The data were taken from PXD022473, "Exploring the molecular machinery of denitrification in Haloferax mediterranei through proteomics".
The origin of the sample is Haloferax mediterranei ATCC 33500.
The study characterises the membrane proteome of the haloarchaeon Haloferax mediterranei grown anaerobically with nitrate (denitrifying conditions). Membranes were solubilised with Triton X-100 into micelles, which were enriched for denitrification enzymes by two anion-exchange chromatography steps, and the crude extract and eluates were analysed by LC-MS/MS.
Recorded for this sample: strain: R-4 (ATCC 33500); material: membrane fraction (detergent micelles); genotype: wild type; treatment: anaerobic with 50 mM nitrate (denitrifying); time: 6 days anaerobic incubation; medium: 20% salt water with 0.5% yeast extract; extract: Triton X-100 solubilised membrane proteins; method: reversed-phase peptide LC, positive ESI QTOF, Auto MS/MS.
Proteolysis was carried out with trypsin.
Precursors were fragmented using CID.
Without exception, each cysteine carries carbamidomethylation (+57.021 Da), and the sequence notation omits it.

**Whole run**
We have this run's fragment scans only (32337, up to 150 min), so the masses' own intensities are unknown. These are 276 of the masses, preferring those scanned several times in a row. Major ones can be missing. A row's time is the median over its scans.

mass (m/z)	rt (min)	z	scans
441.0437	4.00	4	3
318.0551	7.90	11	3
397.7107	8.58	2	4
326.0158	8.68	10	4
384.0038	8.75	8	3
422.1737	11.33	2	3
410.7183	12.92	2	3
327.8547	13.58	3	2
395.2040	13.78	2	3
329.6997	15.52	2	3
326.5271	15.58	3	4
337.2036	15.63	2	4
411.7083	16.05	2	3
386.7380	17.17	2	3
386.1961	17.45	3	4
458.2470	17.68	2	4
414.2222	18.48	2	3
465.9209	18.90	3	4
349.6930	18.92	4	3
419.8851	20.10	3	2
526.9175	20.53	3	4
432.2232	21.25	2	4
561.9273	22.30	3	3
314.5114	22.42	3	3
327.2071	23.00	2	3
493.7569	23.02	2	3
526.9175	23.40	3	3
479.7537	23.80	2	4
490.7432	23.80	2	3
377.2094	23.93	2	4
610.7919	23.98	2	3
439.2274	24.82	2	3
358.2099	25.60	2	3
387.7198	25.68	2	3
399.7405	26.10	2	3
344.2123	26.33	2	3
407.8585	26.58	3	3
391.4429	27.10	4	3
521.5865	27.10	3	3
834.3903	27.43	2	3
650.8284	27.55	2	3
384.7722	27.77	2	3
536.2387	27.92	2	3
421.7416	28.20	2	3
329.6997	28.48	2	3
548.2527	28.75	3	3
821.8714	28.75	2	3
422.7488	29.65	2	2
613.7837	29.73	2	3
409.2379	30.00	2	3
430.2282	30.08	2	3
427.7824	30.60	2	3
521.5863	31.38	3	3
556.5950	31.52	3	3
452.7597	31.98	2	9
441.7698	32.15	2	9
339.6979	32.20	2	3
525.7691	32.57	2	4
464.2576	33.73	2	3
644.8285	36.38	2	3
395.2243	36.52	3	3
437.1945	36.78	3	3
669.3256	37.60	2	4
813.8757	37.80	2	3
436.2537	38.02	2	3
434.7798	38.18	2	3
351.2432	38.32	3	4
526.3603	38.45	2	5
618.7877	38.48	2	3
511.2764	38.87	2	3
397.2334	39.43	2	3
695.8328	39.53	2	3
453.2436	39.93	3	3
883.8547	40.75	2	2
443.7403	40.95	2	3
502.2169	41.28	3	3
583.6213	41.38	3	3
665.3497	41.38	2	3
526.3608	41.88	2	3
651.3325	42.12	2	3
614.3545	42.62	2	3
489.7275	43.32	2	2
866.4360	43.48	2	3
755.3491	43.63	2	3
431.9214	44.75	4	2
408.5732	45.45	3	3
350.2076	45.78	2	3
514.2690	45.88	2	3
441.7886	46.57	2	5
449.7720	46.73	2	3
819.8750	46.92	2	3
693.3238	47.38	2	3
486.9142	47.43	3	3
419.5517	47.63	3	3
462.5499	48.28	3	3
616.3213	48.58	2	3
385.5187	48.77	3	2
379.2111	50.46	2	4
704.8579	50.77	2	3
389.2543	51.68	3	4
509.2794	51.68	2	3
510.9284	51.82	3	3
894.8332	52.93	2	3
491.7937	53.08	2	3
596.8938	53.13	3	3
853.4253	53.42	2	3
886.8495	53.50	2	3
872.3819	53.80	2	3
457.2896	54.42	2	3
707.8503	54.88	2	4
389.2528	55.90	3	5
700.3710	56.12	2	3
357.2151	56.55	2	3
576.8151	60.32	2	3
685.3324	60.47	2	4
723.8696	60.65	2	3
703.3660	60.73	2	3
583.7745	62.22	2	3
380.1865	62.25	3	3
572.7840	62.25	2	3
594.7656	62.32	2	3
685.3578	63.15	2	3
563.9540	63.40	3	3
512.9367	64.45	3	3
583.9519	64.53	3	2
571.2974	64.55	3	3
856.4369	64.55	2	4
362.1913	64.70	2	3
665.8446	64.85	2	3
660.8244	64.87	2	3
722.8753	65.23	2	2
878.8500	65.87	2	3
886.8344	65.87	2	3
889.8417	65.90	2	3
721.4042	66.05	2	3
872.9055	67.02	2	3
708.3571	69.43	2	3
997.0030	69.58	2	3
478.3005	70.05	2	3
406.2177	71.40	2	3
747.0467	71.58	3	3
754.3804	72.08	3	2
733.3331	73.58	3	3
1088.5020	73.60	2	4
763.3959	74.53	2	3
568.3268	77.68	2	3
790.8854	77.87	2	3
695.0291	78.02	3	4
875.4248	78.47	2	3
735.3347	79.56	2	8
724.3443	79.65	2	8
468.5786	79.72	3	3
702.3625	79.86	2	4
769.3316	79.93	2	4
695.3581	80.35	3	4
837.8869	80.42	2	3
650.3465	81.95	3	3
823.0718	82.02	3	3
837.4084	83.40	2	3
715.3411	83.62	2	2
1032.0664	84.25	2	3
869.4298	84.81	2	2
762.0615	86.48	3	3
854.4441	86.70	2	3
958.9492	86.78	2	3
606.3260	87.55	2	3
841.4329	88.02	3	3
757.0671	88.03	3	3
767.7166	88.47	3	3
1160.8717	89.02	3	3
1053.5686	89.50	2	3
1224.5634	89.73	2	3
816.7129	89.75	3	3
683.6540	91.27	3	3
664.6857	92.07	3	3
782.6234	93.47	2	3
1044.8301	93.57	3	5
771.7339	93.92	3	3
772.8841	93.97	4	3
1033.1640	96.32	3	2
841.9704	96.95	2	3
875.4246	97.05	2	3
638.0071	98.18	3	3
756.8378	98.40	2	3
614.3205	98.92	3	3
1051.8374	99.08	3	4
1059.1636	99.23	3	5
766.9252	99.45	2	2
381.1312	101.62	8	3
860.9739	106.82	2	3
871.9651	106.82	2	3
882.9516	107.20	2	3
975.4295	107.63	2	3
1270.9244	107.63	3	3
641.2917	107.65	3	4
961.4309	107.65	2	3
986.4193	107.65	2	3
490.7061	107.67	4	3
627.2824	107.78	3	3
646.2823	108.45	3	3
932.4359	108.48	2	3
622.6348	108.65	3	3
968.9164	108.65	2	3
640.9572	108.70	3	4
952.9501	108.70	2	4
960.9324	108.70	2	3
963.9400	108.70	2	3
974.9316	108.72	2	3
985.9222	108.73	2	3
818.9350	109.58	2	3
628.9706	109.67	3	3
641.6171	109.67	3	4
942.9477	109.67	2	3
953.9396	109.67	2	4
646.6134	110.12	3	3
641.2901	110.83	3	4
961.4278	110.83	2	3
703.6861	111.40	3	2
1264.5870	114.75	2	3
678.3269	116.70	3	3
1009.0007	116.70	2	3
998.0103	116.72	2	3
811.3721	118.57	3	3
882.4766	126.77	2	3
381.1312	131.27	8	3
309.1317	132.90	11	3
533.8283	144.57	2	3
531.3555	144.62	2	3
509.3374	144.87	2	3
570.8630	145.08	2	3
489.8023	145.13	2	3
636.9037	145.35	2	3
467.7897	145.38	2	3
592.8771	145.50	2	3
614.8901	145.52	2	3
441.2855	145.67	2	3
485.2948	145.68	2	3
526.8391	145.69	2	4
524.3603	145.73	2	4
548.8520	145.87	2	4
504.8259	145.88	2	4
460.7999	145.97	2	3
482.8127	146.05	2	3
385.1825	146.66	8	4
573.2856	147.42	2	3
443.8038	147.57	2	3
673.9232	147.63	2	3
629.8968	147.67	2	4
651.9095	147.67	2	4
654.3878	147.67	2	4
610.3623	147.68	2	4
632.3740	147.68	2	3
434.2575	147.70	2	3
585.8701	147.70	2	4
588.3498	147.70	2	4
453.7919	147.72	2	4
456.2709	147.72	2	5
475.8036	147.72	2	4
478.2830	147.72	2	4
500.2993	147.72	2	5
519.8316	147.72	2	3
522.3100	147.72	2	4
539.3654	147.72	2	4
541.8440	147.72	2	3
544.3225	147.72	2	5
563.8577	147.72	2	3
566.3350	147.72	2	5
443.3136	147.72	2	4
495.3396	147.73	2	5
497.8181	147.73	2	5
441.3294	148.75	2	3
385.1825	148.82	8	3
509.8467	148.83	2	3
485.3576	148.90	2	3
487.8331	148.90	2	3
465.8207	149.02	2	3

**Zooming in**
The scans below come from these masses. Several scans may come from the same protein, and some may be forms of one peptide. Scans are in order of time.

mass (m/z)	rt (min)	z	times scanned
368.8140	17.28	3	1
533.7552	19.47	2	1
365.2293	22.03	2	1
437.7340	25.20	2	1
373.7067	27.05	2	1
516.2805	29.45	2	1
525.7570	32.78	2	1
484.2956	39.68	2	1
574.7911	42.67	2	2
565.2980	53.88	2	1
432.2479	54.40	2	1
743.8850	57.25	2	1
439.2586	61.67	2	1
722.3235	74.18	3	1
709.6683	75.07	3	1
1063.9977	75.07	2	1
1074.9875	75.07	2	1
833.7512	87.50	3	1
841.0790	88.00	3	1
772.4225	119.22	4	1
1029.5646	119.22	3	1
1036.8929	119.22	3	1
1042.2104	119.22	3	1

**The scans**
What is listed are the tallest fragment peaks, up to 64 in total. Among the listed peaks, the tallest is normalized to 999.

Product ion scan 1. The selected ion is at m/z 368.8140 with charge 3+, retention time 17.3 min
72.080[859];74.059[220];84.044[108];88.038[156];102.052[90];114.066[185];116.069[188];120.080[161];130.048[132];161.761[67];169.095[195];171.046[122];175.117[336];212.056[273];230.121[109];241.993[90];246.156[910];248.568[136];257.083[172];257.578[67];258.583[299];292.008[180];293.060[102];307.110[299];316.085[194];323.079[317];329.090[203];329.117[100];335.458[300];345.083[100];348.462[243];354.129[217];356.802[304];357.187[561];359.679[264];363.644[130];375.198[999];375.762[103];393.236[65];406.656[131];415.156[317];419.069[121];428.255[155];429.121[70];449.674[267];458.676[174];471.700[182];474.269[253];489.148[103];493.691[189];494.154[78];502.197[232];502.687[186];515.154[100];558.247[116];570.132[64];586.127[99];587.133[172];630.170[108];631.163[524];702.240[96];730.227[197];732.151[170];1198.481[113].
Candidate sequences: unknown

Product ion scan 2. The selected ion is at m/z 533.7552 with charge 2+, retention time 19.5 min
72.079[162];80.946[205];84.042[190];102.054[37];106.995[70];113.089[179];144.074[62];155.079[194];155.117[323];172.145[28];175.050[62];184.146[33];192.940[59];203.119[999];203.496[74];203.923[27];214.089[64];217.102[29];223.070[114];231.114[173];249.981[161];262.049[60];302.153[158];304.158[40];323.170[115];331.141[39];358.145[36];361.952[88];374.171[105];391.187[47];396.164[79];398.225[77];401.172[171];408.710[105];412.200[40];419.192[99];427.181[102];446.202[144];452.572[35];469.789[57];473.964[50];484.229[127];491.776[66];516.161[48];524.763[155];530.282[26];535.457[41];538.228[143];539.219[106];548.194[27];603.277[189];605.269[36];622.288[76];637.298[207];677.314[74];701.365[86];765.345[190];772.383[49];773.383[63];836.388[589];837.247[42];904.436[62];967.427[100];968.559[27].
Candidate sequences:
1. VMAQVM[Oxidation]SER (almost certain, 99%)
Source protein: ABC-type branched-chain amino acid transport systems, substrate-binding protein (livJ, I3R8C2)
Peak annotations:
y2 304.158
y3 391.187
y4 538.228
y5 637.298
y6 765.345
y7 836.388
y8 967.427
y8²⁺ 484.229
b2 231.114
b3 302.153
y3-NH3 374.171
b4-H2O 412.200
a2 203.119
internal MAQ 331.141
internal AQVM[Oxidation] 446.202
imm(V) 72.079
imm(E) 102.054

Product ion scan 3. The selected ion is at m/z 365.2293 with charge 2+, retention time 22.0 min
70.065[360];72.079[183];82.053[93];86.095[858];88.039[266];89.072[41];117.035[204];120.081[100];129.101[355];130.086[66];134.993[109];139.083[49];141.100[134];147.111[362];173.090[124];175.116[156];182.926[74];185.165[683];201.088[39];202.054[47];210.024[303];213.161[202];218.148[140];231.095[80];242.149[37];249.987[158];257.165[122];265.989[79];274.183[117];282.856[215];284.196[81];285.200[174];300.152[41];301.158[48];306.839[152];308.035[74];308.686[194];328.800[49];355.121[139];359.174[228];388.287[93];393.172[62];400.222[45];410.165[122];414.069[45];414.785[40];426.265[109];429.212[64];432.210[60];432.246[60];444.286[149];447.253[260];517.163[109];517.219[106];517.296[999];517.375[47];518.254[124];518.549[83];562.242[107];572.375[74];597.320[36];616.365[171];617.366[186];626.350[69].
Candidate sequences:
1. LVAEVAK (highly likely, 90%)
Source protein: Acetyltransferase (C439_15389, M0IR97)
Peak annotations:
y1 147.111
y2 218.148
y5 517.296
y6 616.365
y6²⁺ 308.686
b2 213.161
b3 284.196
y1-H2O 129.101
y1-NH3 130.086
a2 185.165
internal VAE 300.152
imm(V) 72.079
imm(L/I) 86.095

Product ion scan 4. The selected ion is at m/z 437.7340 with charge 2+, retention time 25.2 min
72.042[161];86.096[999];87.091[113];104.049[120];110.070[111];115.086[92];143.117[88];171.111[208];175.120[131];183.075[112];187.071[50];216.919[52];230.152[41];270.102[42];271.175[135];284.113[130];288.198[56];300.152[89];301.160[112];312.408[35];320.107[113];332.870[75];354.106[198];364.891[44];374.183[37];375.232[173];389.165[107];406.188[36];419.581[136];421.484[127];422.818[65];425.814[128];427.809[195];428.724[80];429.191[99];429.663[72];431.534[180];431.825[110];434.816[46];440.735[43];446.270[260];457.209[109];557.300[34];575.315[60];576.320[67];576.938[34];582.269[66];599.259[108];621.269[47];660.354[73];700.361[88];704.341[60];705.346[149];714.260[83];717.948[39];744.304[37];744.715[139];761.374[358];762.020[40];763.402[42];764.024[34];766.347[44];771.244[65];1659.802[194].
Candidate sequences:
1. LGEEASLR (almost certain, 99%)
Source protein: Acetyltransferase (C439_15389, M0IR97)
Peak annotations:
y1 175.120
y2 288.198
y3 375.232
y4 446.270
y5 575.315
y6 704.341
y7 761.374
b2 171.111
b3 300.152
b4 429.191
b7 700.361
y2-NH3 271.175
y5-H2O 557.300
a2 143.117
precursor-H2O²⁺ 428.724
imm(L/I) 86.096

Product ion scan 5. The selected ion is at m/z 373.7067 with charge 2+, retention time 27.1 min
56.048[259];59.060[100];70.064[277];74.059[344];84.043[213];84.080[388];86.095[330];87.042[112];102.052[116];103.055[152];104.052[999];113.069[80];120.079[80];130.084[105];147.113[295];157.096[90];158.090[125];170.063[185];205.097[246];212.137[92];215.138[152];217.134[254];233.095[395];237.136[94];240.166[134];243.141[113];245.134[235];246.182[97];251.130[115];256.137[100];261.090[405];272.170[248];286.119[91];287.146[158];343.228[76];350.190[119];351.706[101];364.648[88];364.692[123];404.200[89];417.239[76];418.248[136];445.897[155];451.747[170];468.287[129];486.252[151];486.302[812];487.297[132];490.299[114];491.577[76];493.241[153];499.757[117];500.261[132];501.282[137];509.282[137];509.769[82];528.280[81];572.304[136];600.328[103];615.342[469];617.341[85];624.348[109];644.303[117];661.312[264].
Candidate sequences: unassigned

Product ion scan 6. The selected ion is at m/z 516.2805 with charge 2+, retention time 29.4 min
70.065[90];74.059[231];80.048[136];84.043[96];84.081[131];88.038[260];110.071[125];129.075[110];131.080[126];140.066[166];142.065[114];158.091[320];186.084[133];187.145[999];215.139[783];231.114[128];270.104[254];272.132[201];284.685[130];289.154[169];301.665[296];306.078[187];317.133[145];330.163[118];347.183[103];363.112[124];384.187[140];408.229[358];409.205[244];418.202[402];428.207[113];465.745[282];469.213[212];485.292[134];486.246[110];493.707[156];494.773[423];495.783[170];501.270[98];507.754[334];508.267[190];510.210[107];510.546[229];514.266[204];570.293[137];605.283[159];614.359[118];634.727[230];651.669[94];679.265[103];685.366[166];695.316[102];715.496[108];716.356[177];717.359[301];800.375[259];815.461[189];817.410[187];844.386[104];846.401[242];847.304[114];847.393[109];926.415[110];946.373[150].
Candidate sequences:
1. TLDK[Carbamyl]LENR (highly likely, 85%)
2. another sequence or form (less likely, 15%)
Source protein: MarR family regulator (HFX_6413, I3RBC2)
Peak annotations:
y2 289.154
y3 418.202
y6 817.410
y6²⁺ 409.205
y7²⁺ 465.745
b2 215.139
b3 330.163
b4 501.270
b5 614.359
y1-NH3 158.091
y2-NH3 272.132
y4-NH3 514.266
y5-NH3 685.366
y6-NH3 800.375
a1 74.059
a2 187.145
precursor-NH3²⁺ 507.754
imm(E-H2O) 84.043
imm(D) 88.038

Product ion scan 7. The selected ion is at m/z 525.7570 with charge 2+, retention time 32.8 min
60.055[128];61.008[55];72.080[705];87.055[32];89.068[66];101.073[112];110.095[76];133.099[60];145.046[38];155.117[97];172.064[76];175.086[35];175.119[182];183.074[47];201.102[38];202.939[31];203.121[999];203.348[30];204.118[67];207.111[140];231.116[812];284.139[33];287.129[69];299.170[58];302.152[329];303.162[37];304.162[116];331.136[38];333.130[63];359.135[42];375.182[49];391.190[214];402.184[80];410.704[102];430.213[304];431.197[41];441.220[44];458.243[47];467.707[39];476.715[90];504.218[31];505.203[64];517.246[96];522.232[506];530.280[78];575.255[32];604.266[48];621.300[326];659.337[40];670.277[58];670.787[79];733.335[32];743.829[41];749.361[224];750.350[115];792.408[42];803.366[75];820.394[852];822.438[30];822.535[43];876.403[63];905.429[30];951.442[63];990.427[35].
Relative to scan 2, the neutral mass is about 16.00 Da lighter. Recurring here: scan 2's b2, b3, y2 and y3. Moved by the same mass: scan 2's y4 to 522.232, y5 to 621.300, y6 to 749.361, y7 to 820.394, y8 to 951.442.
Candidate sequences:
1. VMAQVMSER (almost certain, 99%)
Source protein: ABC-type branched-chain amino acid transport systems, substrate-binding protein (livJ, I3R8C2)
Peak annotations:
y1 175.119
y2 304.162
y3 391.190
y4 522.232
y5 621.300
y6 749.361
y6²⁺ 375.182
y7 820.394
y7²⁺ 410.704
y8 951.442
b2 231.116
b3 302.152
b4 430.213
b8 876.403
y2-NH3 287.129
y4-H2O 504.218
y4-NH3 505.203
y5-NH3 604.266
y7-NH3 803.366
y7-NH3²⁺ 402.184
y8-NH3²⁺ 467.707
b3-H2O 284.139
a2 203.121
precursor-NH3²⁺ 517.246
internal AQV 299.170
imm(V) 72.080

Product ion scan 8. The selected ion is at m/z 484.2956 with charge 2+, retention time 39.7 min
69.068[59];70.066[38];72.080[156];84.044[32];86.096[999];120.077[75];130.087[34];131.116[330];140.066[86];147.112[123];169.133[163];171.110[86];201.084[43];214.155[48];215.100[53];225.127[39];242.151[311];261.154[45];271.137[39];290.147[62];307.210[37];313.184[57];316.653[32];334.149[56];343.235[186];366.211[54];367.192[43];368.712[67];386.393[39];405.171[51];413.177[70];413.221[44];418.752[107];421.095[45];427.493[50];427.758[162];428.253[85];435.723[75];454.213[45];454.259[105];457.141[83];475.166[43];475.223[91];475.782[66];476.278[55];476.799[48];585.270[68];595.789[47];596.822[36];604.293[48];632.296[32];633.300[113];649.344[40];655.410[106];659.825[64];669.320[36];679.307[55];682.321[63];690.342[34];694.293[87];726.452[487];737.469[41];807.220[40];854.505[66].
Candidate sequences:
1. IQAAQIPVK (highly likely, 85%)
2. another sequence or form (less likely, 15%)
Source protein: ABC-type branched-chain amino acid transport systems, substrate-binding protein (livJ, I3R8C2)
Peak annotations:
y1 147.112
y3 343.235
y6 655.410
y7 726.452
y8 854.505
y8²⁺ 427.758
b2 242.151
b3 313.184
y1-NH3 130.087
b2-NH3 225.127
b4-H2O 366.211
b4-NH3 367.192
a2 214.155
precursor-NH3²⁺ 475.782
imm(P) 70.066
imm(V) 72.080
imm(Q-NH3) 84.044
imm(L/I) 86.096

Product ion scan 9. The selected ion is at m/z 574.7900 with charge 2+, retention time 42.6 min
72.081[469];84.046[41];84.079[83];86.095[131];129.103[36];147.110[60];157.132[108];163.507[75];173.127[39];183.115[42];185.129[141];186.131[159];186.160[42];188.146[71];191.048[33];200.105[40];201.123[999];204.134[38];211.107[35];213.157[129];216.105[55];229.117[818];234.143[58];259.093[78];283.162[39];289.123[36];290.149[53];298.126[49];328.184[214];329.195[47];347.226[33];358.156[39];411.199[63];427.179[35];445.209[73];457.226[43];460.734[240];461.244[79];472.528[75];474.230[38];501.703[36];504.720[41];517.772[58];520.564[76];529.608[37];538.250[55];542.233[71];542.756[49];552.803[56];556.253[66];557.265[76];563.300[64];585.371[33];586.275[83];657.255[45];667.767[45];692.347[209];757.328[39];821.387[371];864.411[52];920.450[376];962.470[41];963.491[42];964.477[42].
Candidate sequences:
1. DLVEETDLSK (almost certain, 99%)
Source protein: MarR family regulator (HFX_6413, I3RBC2)
Peak annotations:
y2 234.143
y3 347.226
y5 563.300
y6 692.347
y7 821.387
y7²⁺ 411.199
y8 920.450
y8²⁺ 460.734
b2 229.117
b3 328.184
b4 457.226
b5 586.275
y1-H2O 129.103
b2-H2O 211.107
a2 201.123
internal LV 213.157
internal EE 259.093
internal VEE 358.156
imm(V) 72.081
imm(K-NH3) 84.079
imm(L/I) 86.095

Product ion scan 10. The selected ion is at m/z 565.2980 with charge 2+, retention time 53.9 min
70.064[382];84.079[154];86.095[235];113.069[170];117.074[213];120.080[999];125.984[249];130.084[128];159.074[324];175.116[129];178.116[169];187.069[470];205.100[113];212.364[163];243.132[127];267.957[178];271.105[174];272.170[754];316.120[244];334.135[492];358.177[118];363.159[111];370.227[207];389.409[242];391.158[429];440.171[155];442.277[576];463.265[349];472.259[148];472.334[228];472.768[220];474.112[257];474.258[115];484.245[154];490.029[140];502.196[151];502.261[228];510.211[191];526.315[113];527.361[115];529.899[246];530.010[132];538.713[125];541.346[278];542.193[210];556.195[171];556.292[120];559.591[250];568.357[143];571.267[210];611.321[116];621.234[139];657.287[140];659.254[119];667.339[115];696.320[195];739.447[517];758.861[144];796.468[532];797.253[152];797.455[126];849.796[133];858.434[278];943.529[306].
Candidate sequences:
1. GEFGPTVAVPR (highly likely, 90%)
Source protein: Polysaccharide deacetylase (HFX_1690, I3R586)
Peak annotations:
y1 175.116
y2 272.170
y4 442.277
y5 541.346
y7 739.447
y7²⁺ 370.227
y8 796.468
y9 943.529
b2 187.069
b3 334.135
b4 391.158
b9 858.434
y9-H2O²⁺ 463.265
a2 159.074
precursor-H2O²⁺ 556.292
imm(P) 70.064
imm(F) 120.080

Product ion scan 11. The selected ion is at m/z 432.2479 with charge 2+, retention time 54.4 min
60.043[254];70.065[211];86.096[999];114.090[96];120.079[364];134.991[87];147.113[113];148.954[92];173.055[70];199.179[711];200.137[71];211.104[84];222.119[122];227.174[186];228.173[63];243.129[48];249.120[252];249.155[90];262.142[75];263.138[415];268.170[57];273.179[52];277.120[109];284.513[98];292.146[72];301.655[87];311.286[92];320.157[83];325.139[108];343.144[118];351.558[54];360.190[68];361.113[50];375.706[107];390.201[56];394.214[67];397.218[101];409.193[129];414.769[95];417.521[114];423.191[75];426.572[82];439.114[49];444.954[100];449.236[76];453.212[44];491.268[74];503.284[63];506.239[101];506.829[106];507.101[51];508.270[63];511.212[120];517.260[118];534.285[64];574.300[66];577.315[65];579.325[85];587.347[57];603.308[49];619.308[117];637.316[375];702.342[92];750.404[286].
Candidate sequences:
1. ILEVFDK (almost certain, 98%)
Source protein: Polysaccharide deacetylase (HFX_1690, I3R586)
Peak annotations:
y1 147.113
y2 262.142
y4 508.270
y5 637.316
y6 750.404
y6²⁺ 375.706
b2 227.174
y5-H2O 619.308
a2 199.179
imm(L/I) 86.096
imm(F) 120.079

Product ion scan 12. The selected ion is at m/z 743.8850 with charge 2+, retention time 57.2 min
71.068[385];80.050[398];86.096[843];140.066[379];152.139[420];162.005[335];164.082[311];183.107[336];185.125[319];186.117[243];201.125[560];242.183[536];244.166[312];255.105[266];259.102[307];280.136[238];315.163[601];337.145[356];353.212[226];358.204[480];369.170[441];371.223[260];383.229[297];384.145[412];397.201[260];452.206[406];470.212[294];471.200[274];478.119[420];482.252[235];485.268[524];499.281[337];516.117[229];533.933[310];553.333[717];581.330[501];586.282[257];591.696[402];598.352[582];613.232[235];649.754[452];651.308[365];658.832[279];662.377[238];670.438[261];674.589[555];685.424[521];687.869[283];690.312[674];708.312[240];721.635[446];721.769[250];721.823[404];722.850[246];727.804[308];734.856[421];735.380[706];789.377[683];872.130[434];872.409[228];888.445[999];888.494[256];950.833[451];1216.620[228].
Candidate sequences:
1. LGGSAEANLDELAAR (about even, 60%)
2. another sequence or form (about even, 40%)
Source protein: Crp/Fnr family transcriptional regulator (HFX_0784, I3R2P7), if the peptide is right
Peak annotations:
y13²⁺ 658.832
b4 315.163
b7 586.282
precursor-NH3²⁺ 735.380
imm(L/I) 86.096

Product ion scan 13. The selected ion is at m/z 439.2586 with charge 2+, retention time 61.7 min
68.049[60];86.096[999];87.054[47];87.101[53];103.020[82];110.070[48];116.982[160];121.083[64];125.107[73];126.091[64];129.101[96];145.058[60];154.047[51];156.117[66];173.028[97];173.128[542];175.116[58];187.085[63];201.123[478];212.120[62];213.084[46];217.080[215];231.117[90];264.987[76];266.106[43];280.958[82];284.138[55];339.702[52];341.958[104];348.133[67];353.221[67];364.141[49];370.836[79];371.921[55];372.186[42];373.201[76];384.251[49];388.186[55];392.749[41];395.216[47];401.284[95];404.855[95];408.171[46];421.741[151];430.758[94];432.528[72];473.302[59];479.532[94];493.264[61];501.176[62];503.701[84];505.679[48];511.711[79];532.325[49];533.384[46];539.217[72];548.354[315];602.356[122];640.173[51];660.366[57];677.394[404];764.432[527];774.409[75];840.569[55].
Candidate sequences:
1. LSEFLLR (highly likely, 90%)
Source protein: Acetyltransferase (C439_15389, M0IR97)
Peak annotations:
y1 175.116
y3 401.284
y4 548.354
y5 677.394
y6 764.432
b2 201.123
y5-NH3 660.366
a2 173.128
internal SE 217.080
imm(L/I) 86.096
imm(L/I) iso1 87.101

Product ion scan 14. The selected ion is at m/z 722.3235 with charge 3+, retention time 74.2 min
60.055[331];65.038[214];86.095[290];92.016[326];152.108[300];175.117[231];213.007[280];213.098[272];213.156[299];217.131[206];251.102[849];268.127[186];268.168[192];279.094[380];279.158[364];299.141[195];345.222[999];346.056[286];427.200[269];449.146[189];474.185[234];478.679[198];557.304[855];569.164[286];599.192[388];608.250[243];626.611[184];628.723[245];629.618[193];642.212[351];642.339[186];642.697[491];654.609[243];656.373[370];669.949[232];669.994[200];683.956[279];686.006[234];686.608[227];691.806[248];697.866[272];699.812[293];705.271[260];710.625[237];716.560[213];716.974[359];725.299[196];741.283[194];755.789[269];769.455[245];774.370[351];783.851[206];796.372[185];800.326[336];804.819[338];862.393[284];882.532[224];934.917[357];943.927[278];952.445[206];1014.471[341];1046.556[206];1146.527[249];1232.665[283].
Candidate sequences:
1. DYYSASEGNEEILVPDGLR with a potassium ion in place of a proton (+37.956 Da); the site is not settled (about even, 40%)
2. another sequence or form (about even, 60%)
Source protein: ABC-type branched-chain amino acid transport systems, substrate-binding protein (livJ, I3R8C2), if the peptide is right
Peak annotations:
y1 175.117
y3 345.222
y5 557.304
y5²⁺ 279.158
y6 656.373
y7 769.455
y8 882.532
y16²⁺ 862.393
y17²⁺ 943.927
y17³⁺ 629.618
b2 279.094
y14-H2O²⁺ 774.370
y17-H2O²⁺ 934.917
a2 251.102
imm(L/I) 86.095

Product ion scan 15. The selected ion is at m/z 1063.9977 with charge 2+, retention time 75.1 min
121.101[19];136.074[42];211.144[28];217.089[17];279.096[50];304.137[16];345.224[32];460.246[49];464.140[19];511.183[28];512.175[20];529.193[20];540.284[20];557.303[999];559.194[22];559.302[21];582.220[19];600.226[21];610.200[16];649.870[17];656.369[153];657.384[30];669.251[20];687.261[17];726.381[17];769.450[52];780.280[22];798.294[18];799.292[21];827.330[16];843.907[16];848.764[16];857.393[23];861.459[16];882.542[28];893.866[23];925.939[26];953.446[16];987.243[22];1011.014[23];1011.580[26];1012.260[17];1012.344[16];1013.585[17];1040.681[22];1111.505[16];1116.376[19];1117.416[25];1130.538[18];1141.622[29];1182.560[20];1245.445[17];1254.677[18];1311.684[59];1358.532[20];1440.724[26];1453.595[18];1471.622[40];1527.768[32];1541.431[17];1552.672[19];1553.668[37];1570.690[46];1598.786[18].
Candidate sequences:
1. DYYSASEGNEEILVPDGLR (almost certain, 99%)
Source protein: ABC-type branched-chain amino acid transport systems, substrate-binding protein (livJ, I3R8C2)
Peak annotations:
y3 345.224
y4 460.246
y5 557.303
y6 656.369
y7 769.450
y8 882.542
y9 1011.580
y11 1254.677
y12 1311.684
y13 1440.724
y14 1527.768
y15 1598.786
b2 279.096
b4 529.193
b5 600.226
b6 687.261
b11 1245.445
b12 1358.532
b13 1471.622
b14 1570.690
y5-NH3 540.284
b4-H2O 511.183
b5-H2O 582.220
b6-H2O 669.251
b7-H2O 798.294
b13-H2O 1453.595
b14-H2O 1552.672
b14-NH3 1553.668
imm(Y) 136.074

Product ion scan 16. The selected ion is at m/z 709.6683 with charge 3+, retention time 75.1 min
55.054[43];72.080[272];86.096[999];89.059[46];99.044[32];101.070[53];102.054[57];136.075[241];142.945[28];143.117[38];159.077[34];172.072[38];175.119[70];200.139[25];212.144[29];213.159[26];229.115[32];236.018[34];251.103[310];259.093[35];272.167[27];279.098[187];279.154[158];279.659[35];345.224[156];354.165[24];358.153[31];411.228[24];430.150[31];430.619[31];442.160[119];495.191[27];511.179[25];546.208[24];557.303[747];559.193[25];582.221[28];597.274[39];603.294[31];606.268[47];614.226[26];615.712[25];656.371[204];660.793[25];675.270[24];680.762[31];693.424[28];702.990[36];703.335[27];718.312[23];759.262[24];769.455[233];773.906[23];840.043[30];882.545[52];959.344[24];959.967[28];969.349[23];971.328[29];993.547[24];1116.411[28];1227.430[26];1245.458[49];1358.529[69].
Same neutral mass as scan 15, at another charge and at about the same time. The peaks in common include scan 15's b2, b11, b12, y3, y5, y6, y7 and y8.
Candidate sequences:
1. DYYSASEGNEEILVPDGLR (almost certain, 99%)
Source protein: ABC-type branched-chain amino acid transport systems, substrate-binding protein (livJ, I3R8C2)
Peak annotations:
y1 175.119
y3 345.224
y5 557.303
y5²⁺ 279.154
y6 656.371
y7 769.455
y8 882.545
b2 279.098
b3 442.160
b10 1116.411
b11 1245.458
b12 1358.529
b4-H2O 511.179
b5-H2O 582.221
b9-H2O 969.349
a2 251.103
internal SA 159.077
internal GN 172.072
internal LV 213.159
internal EE 259.093
imm(V) 72.080
imm(L/I) 86.096
imm(E) 102.054
imm(Y) 136.075

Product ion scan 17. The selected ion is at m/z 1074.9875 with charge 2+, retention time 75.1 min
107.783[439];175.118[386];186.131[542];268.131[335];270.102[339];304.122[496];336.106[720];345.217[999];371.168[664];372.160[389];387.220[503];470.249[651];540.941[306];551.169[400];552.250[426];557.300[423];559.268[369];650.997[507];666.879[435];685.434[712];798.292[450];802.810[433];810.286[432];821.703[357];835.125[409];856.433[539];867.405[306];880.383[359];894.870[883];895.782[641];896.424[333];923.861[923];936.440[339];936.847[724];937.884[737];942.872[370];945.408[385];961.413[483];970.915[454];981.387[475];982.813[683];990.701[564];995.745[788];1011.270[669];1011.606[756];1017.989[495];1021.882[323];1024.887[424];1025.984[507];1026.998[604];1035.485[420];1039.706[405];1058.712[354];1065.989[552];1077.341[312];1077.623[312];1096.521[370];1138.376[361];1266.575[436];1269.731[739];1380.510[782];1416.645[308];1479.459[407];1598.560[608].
Candidate sequences:
1. DYYSASEGNEEILVPDGLR, carrying a sodium ion in place of a proton (+21.982 Da) at an undetermined site (about even, 40%)
2. another sequence or form (about even, 60%)
Source protein: ABC-type branched-chain amino acid transport systems, substrate-binding protein (livJ, I3R8C2), if the peptide is right
Peak annotations:
y1 175.118
y3 345.217
y5 557.300
b4 551.169
b10 1138.376
b12 1380.510
precursor-H2O²⁺ 1065.989

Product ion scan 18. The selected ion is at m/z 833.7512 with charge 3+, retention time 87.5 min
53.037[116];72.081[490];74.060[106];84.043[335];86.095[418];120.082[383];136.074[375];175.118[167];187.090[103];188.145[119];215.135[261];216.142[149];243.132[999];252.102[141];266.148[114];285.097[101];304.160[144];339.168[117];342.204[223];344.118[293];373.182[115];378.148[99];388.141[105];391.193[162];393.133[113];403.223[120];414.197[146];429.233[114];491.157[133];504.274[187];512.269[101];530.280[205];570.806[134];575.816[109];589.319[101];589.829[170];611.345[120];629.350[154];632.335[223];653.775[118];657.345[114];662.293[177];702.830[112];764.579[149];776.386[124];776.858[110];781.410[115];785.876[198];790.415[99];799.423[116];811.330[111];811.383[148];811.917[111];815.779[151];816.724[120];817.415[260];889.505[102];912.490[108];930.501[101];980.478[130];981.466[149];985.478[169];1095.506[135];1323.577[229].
Candidate sequences:
1. LEVSTVSTLFVNNDYGQQLSER (almost certain, 99%)
Source protein: ABC-type branched-chain amino acid transport systems, substrate-binding protein (livJ, I3R8C2)
Peak annotations:
y1 175.118
y2 304.160
y3 391.193
y4 504.274
y5 632.335
y8 980.478
y9 1095.506
y11 1323.577
y11²⁺ 662.293
y17²⁺ 985.478
b2 243.132
b3 342.204
b4 429.233
b5 530.280
b6 629.350
b8 817.415
b9 930.501
y3-H2O 373.182
y11-NH3²⁺ 653.775
y12-H2O²⁺ 702.830
y13-NH3²⁺ 776.858
b5-H2O 512.269
b6-H2O 611.345
b8-H2O 799.423
b9-H2O 912.490
a2 215.135
internal NND 344.118
imm(V) 72.081
imm(T) 74.060
imm(E-H2O) 84.043
imm(L/I) 86.095
imm(F) 120.082
imm(Y) 136.074

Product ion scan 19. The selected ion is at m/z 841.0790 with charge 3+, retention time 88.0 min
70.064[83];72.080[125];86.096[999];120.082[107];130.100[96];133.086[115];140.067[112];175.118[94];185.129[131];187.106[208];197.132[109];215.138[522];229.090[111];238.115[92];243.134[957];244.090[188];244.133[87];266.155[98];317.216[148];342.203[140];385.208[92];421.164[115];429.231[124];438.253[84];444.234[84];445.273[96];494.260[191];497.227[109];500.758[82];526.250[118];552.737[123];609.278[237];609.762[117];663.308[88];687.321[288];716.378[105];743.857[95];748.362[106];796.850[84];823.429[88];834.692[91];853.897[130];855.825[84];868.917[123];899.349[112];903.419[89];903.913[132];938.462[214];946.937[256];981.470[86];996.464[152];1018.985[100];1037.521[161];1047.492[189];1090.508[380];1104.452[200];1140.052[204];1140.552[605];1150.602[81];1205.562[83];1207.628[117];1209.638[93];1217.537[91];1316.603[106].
Candidate sequences:
1. LEVSTVSTLFVNNDYGQQLSER and a sodium ion in place of a proton (+21.982 Da), position not fixed by the fragments (about even, 40%)
2. another sequence or form (about even, 60%)
Source protein: ABC-type branched-chain amino acid transport systems, substrate-binding protein (livJ, I3R8C2), if the peptide is right
Peak annotations:
y1 175.118
y4 526.250
y15²⁺ 903.419
y16²⁺ 946.937
y17²⁺ 996.464
y19²⁺ 1090.508
y20²⁺ 1140.052
b2 243.134
b3 342.203
b4 429.231
b7 716.378
a2 215.138
internal VS 187.106
internal NN 229.090
imm(V) 72.080
imm(L/I) 86.096
imm(F) 120.082
y15²⁺ iso1 903.913

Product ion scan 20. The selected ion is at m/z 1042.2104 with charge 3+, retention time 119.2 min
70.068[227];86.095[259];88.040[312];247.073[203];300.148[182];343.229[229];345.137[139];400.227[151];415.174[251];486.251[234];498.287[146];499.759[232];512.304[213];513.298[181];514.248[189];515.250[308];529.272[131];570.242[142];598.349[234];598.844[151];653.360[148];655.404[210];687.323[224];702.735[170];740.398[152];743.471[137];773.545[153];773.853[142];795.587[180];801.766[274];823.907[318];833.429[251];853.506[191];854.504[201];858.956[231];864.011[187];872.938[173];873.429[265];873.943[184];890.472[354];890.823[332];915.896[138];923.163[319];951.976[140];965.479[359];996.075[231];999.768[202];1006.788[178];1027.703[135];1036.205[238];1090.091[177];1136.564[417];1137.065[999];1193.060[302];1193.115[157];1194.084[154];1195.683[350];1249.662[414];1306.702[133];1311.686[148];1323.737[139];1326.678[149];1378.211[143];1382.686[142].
Candidate sequences:
1. ELDVGILLPETGDLAAVGQPMIQAAQIPVK and a calcium ion in place of two protons (+37.947 Da), position not fixed by the fragments (about even, 40%)
2. another sequence or form (about even, 60%)
Source protein: ABC-type branched-chain amino acid transport systems, substrate-binding protein (livJ, I3R8C2), if the peptide is right
Peak annotations:
y3 343.229
y6 655.404
y8 854.504
y11 1195.683
y11²⁺ 598.349
y12 1323.737
y22²⁺ 1136.564
y23²⁺ 1193.115
y24²⁺ 1249.662
y27³⁺ 923.163
b5 514.248
b8 853.506
y12-NH3 1306.702
a5 486.251
precursor-H2O³⁺ 1036.205
imm(P) 70.068
imm(L/I) 86.095
imm(D) 88.040
y22²⁺ iso1 1137.065

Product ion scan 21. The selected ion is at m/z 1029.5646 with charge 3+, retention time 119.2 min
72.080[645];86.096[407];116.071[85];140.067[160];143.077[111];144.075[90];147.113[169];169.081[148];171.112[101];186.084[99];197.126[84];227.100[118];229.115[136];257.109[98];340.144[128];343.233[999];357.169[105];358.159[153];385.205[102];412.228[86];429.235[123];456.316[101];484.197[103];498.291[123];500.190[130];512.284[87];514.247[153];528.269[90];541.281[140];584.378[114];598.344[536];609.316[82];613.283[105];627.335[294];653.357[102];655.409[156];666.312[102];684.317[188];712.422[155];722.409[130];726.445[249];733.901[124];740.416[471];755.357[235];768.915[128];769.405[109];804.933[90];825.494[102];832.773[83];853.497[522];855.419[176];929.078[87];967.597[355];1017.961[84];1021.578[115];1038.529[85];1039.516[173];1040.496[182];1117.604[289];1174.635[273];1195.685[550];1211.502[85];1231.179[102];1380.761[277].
Against scan 8, the neutral mass is about 2119.10 Da heavier. The peaks in common include that scan's y1, y3, y6 and y7.
Candidate sequences:
1. ELDVGILLPETGDLAAVGQPMIQAAQIPVK (highly likely, 90%)
Source protein: ABC-type branched-chain amino acid transport systems, substrate-binding protein (livJ, I3R8C2)
Peak annotations:
y1 147.113
y3 343.233
y4 456.316
y5 584.378
y6 655.409
y7 726.445
y9 967.597
y11 1195.685
y11²⁺ 598.344
y13 1380.761
y22²⁺ 1117.604
b3 358.159
b5 514.247
b6 627.335
b7 740.416
b8 853.497
b3-H2O 340.144
b6-H2O 609.316
b7-H2O 722.409
a7 712.422
internal GI 171.112
internal PV 197.126
internal PE 227.100
internal LD 229.115
internal LDVG 385.205
internal PMIQA 541.281
internal PETGDL 613.283
imm(V) 72.080
imm(L/I) 86.096

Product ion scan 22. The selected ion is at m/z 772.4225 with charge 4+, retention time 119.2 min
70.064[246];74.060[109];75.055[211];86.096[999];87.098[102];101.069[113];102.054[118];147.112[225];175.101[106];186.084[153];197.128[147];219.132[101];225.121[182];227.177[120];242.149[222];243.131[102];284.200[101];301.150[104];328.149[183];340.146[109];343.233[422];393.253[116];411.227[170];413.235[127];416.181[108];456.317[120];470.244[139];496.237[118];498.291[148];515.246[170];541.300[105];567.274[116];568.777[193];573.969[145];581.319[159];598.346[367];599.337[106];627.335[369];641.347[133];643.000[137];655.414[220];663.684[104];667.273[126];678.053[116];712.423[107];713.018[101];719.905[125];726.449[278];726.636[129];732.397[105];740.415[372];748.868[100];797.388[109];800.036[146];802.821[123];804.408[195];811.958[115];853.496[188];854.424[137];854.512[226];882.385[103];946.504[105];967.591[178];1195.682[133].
The same neutral mass as scan 21, at another charge and at about the same time. Recurring here: that scan's y1, y3, y4, y6, y7, y9, y11 and y11²⁺.
Candidate sequences:
1. ELDVGILLPETGDLAAVGQPMIQAAQIPVK (highly likely, 90%)
Source protein: ABC-type branched-chain amino acid transport systems, substrate-binding protein (livJ, I3R8C2)
Peak annotations:
y1 147.112
y1²⁺ 74.060
y3 343.233
y4 456.317
y6 655.414
y7 726.449
y8 854.512
y9 967.591
y11 1195.682
y11²⁺ 598.346
b2 243.131
b6 627.335
b7 740.415
b8 853.496
y10-NH3²⁺ 541.300
b2-H2O 225.121
b3-H2O 340.146
b5-H2O 496.237
a1 102.054
a6 599.337
a7 712.423
internal PV 197.128
internal IL 227.177
internal IQ 242.149
internal PET 328.149
internal QPMI 470.244
imm(P) 70.064
imm(L/I) 86.096
imm(L/I) iso1 87.098

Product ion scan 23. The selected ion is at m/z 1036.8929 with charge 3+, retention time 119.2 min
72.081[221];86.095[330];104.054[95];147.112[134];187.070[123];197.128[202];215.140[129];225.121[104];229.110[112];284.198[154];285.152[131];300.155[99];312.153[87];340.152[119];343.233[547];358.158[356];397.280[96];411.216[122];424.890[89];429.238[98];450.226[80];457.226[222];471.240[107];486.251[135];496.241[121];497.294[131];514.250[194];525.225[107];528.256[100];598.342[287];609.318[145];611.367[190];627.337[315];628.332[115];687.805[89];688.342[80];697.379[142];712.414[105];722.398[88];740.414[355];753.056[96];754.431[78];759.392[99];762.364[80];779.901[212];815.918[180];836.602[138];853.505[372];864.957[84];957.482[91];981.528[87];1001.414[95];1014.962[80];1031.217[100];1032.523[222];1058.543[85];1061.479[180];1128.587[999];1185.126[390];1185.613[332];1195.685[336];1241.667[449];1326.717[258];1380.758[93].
Candidate sequences:
1. ELDVGILLPETGDLAAVGQPMIQAAQIPVK and a sodium ion in place of a proton (+21.982 Da), position not fixed by the fragments (about even, 40%)
2. another sequence or form (about even, 60%)
Source protein: ABC-type branched-chain amino acid transport systems, substrate-binding protein (livJ, I3R8C2), if the peptide is right
Peak annotations:
y1 147.112
y3 343.233
y11 1195.685
y11²⁺ 598.342
y13 1380.758
y22²⁺ 1128.587
y23²⁺ 1185.126
y24²⁺ 1241.667
y26²⁺ 1326.717
b3 358.158
b4 457.226
b5 514.250
b6 627.337
b7 740.414
b8 853.505
b2-H2O 225.121
b3-H2O 340.152
b5-H2O 496.241
b6-H2O 609.318
b7-H2O 722.398
a2 215.140
a5 486.251
precursor-NH3³⁺ 1031.217
internal PV 197.128
internal GIL 284.198
internal VGQ 285.152
internal GILL 397.280
imm(V) 72.081
imm(L/I) 86.095
imm(M) 104.054

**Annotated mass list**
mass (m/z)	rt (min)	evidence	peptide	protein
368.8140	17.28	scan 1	unassigned	-
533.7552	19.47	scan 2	VMAQVM[Oxidation]SER	livJ
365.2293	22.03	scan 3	LVAEVAK	Acetyltransferase (M0IR97)
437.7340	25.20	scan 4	LGEEASLR	Acetyltransferase (M0IR97)
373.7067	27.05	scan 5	unassigned	-
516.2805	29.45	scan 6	TLDK[Carbamyl]LENR	MarR family regulator (I3RBC2)
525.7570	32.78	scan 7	VMAQVMSER	livJ
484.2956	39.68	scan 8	IQAAQIPVK	livJ
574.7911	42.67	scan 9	DLVEETDLSK	MarR family regulator (I3RBC2)
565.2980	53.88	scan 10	GEFGPTVAVPR	Polysaccharide deacetylase (I3R586)
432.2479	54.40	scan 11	ILEVFDK	Polysaccharide deacetylase (I3R586)
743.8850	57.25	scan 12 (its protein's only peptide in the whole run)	LGGSAEANLDELAAR (uncertain)	Crp/Fnr family transcriptional regulator (I3R2P7), if the peptide is right (rests on one peptide)
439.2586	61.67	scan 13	LSEFLLR	Acetyltransferase (M0IR97)
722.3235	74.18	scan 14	DYYSASEGNEEILVPDGLR and a potassium ion in place of a proton (+37.956 Da), position not fixed by the fragments (only a guess)	livJ, if the peptide is right
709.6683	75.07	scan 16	DYYSASEGNEEILVPDGLR	livJ
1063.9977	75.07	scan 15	DYYSASEGNEEILVPDGLR	livJ
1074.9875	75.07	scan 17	DYYSASEGNEEILVPDGLR with a sodium ion in place of a proton (+21.982 Da); the site is not settled (only a guess)	livJ, if the peptide is right
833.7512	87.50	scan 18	LEVSTVSTLFVNNDYGQQLSER	livJ
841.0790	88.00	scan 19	LEVSTVSTLFVNNDYGQQLSER and a sodium ion in place of a proton (+21.982 Da), position not fixed by the fragments (only a guess)	livJ, if the peptide is right
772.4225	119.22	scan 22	ELDVGILLPETGDLAAVGQPMIQAAQIPVK	livJ
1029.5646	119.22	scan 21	ELDVGILLPETGDLAAVGQPMIQAAQIPVK	livJ
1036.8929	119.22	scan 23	ELDVGILLPETGDLAAVGQPMIQAAQIPVK with a sodium ion in place of a proton (+21.982 Da) (unlocalised) (only a guess)	livJ, if the peptide is right
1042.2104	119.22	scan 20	ELDVGILLPETGDLAAVGQPMIQAAQIPVK and a calcium ion in place of two protons (+37.947 Da), position not fixed by the fragments (only a guess)	livJ, if the peptide is right

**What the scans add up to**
- Scans 2, 7, 8, 15, 16, 18, 21 and 22: 5 peptides of ABC-type branched-chain amino acid transport systems, substrate-binding protein (livJ, I3R8C2). These scans cover residues 58-76, 244-273 and 370-400 of its 439 residues. Scans 14, 17, 19, 20 and 23 may belong here too.
- Scans 3, 4 and 13: 3 peptides of Acetyltransferase (C439_15389, M0IR97). These scans cover residues 84-90, 136-143 and 146-152 of its 152 residues.
- Scans 6 and 9: 2 peptides of MarR family regulator (HFX_6413, I3RBC2). These scans cover residues 143-152 and 158-165 of its 182 residues.
- Scans 10 and 11: 2 peptides of Polysaccharide deacetylase (HFX_1690, I3R586). These scans cover residues 50-67 of its 277 residues.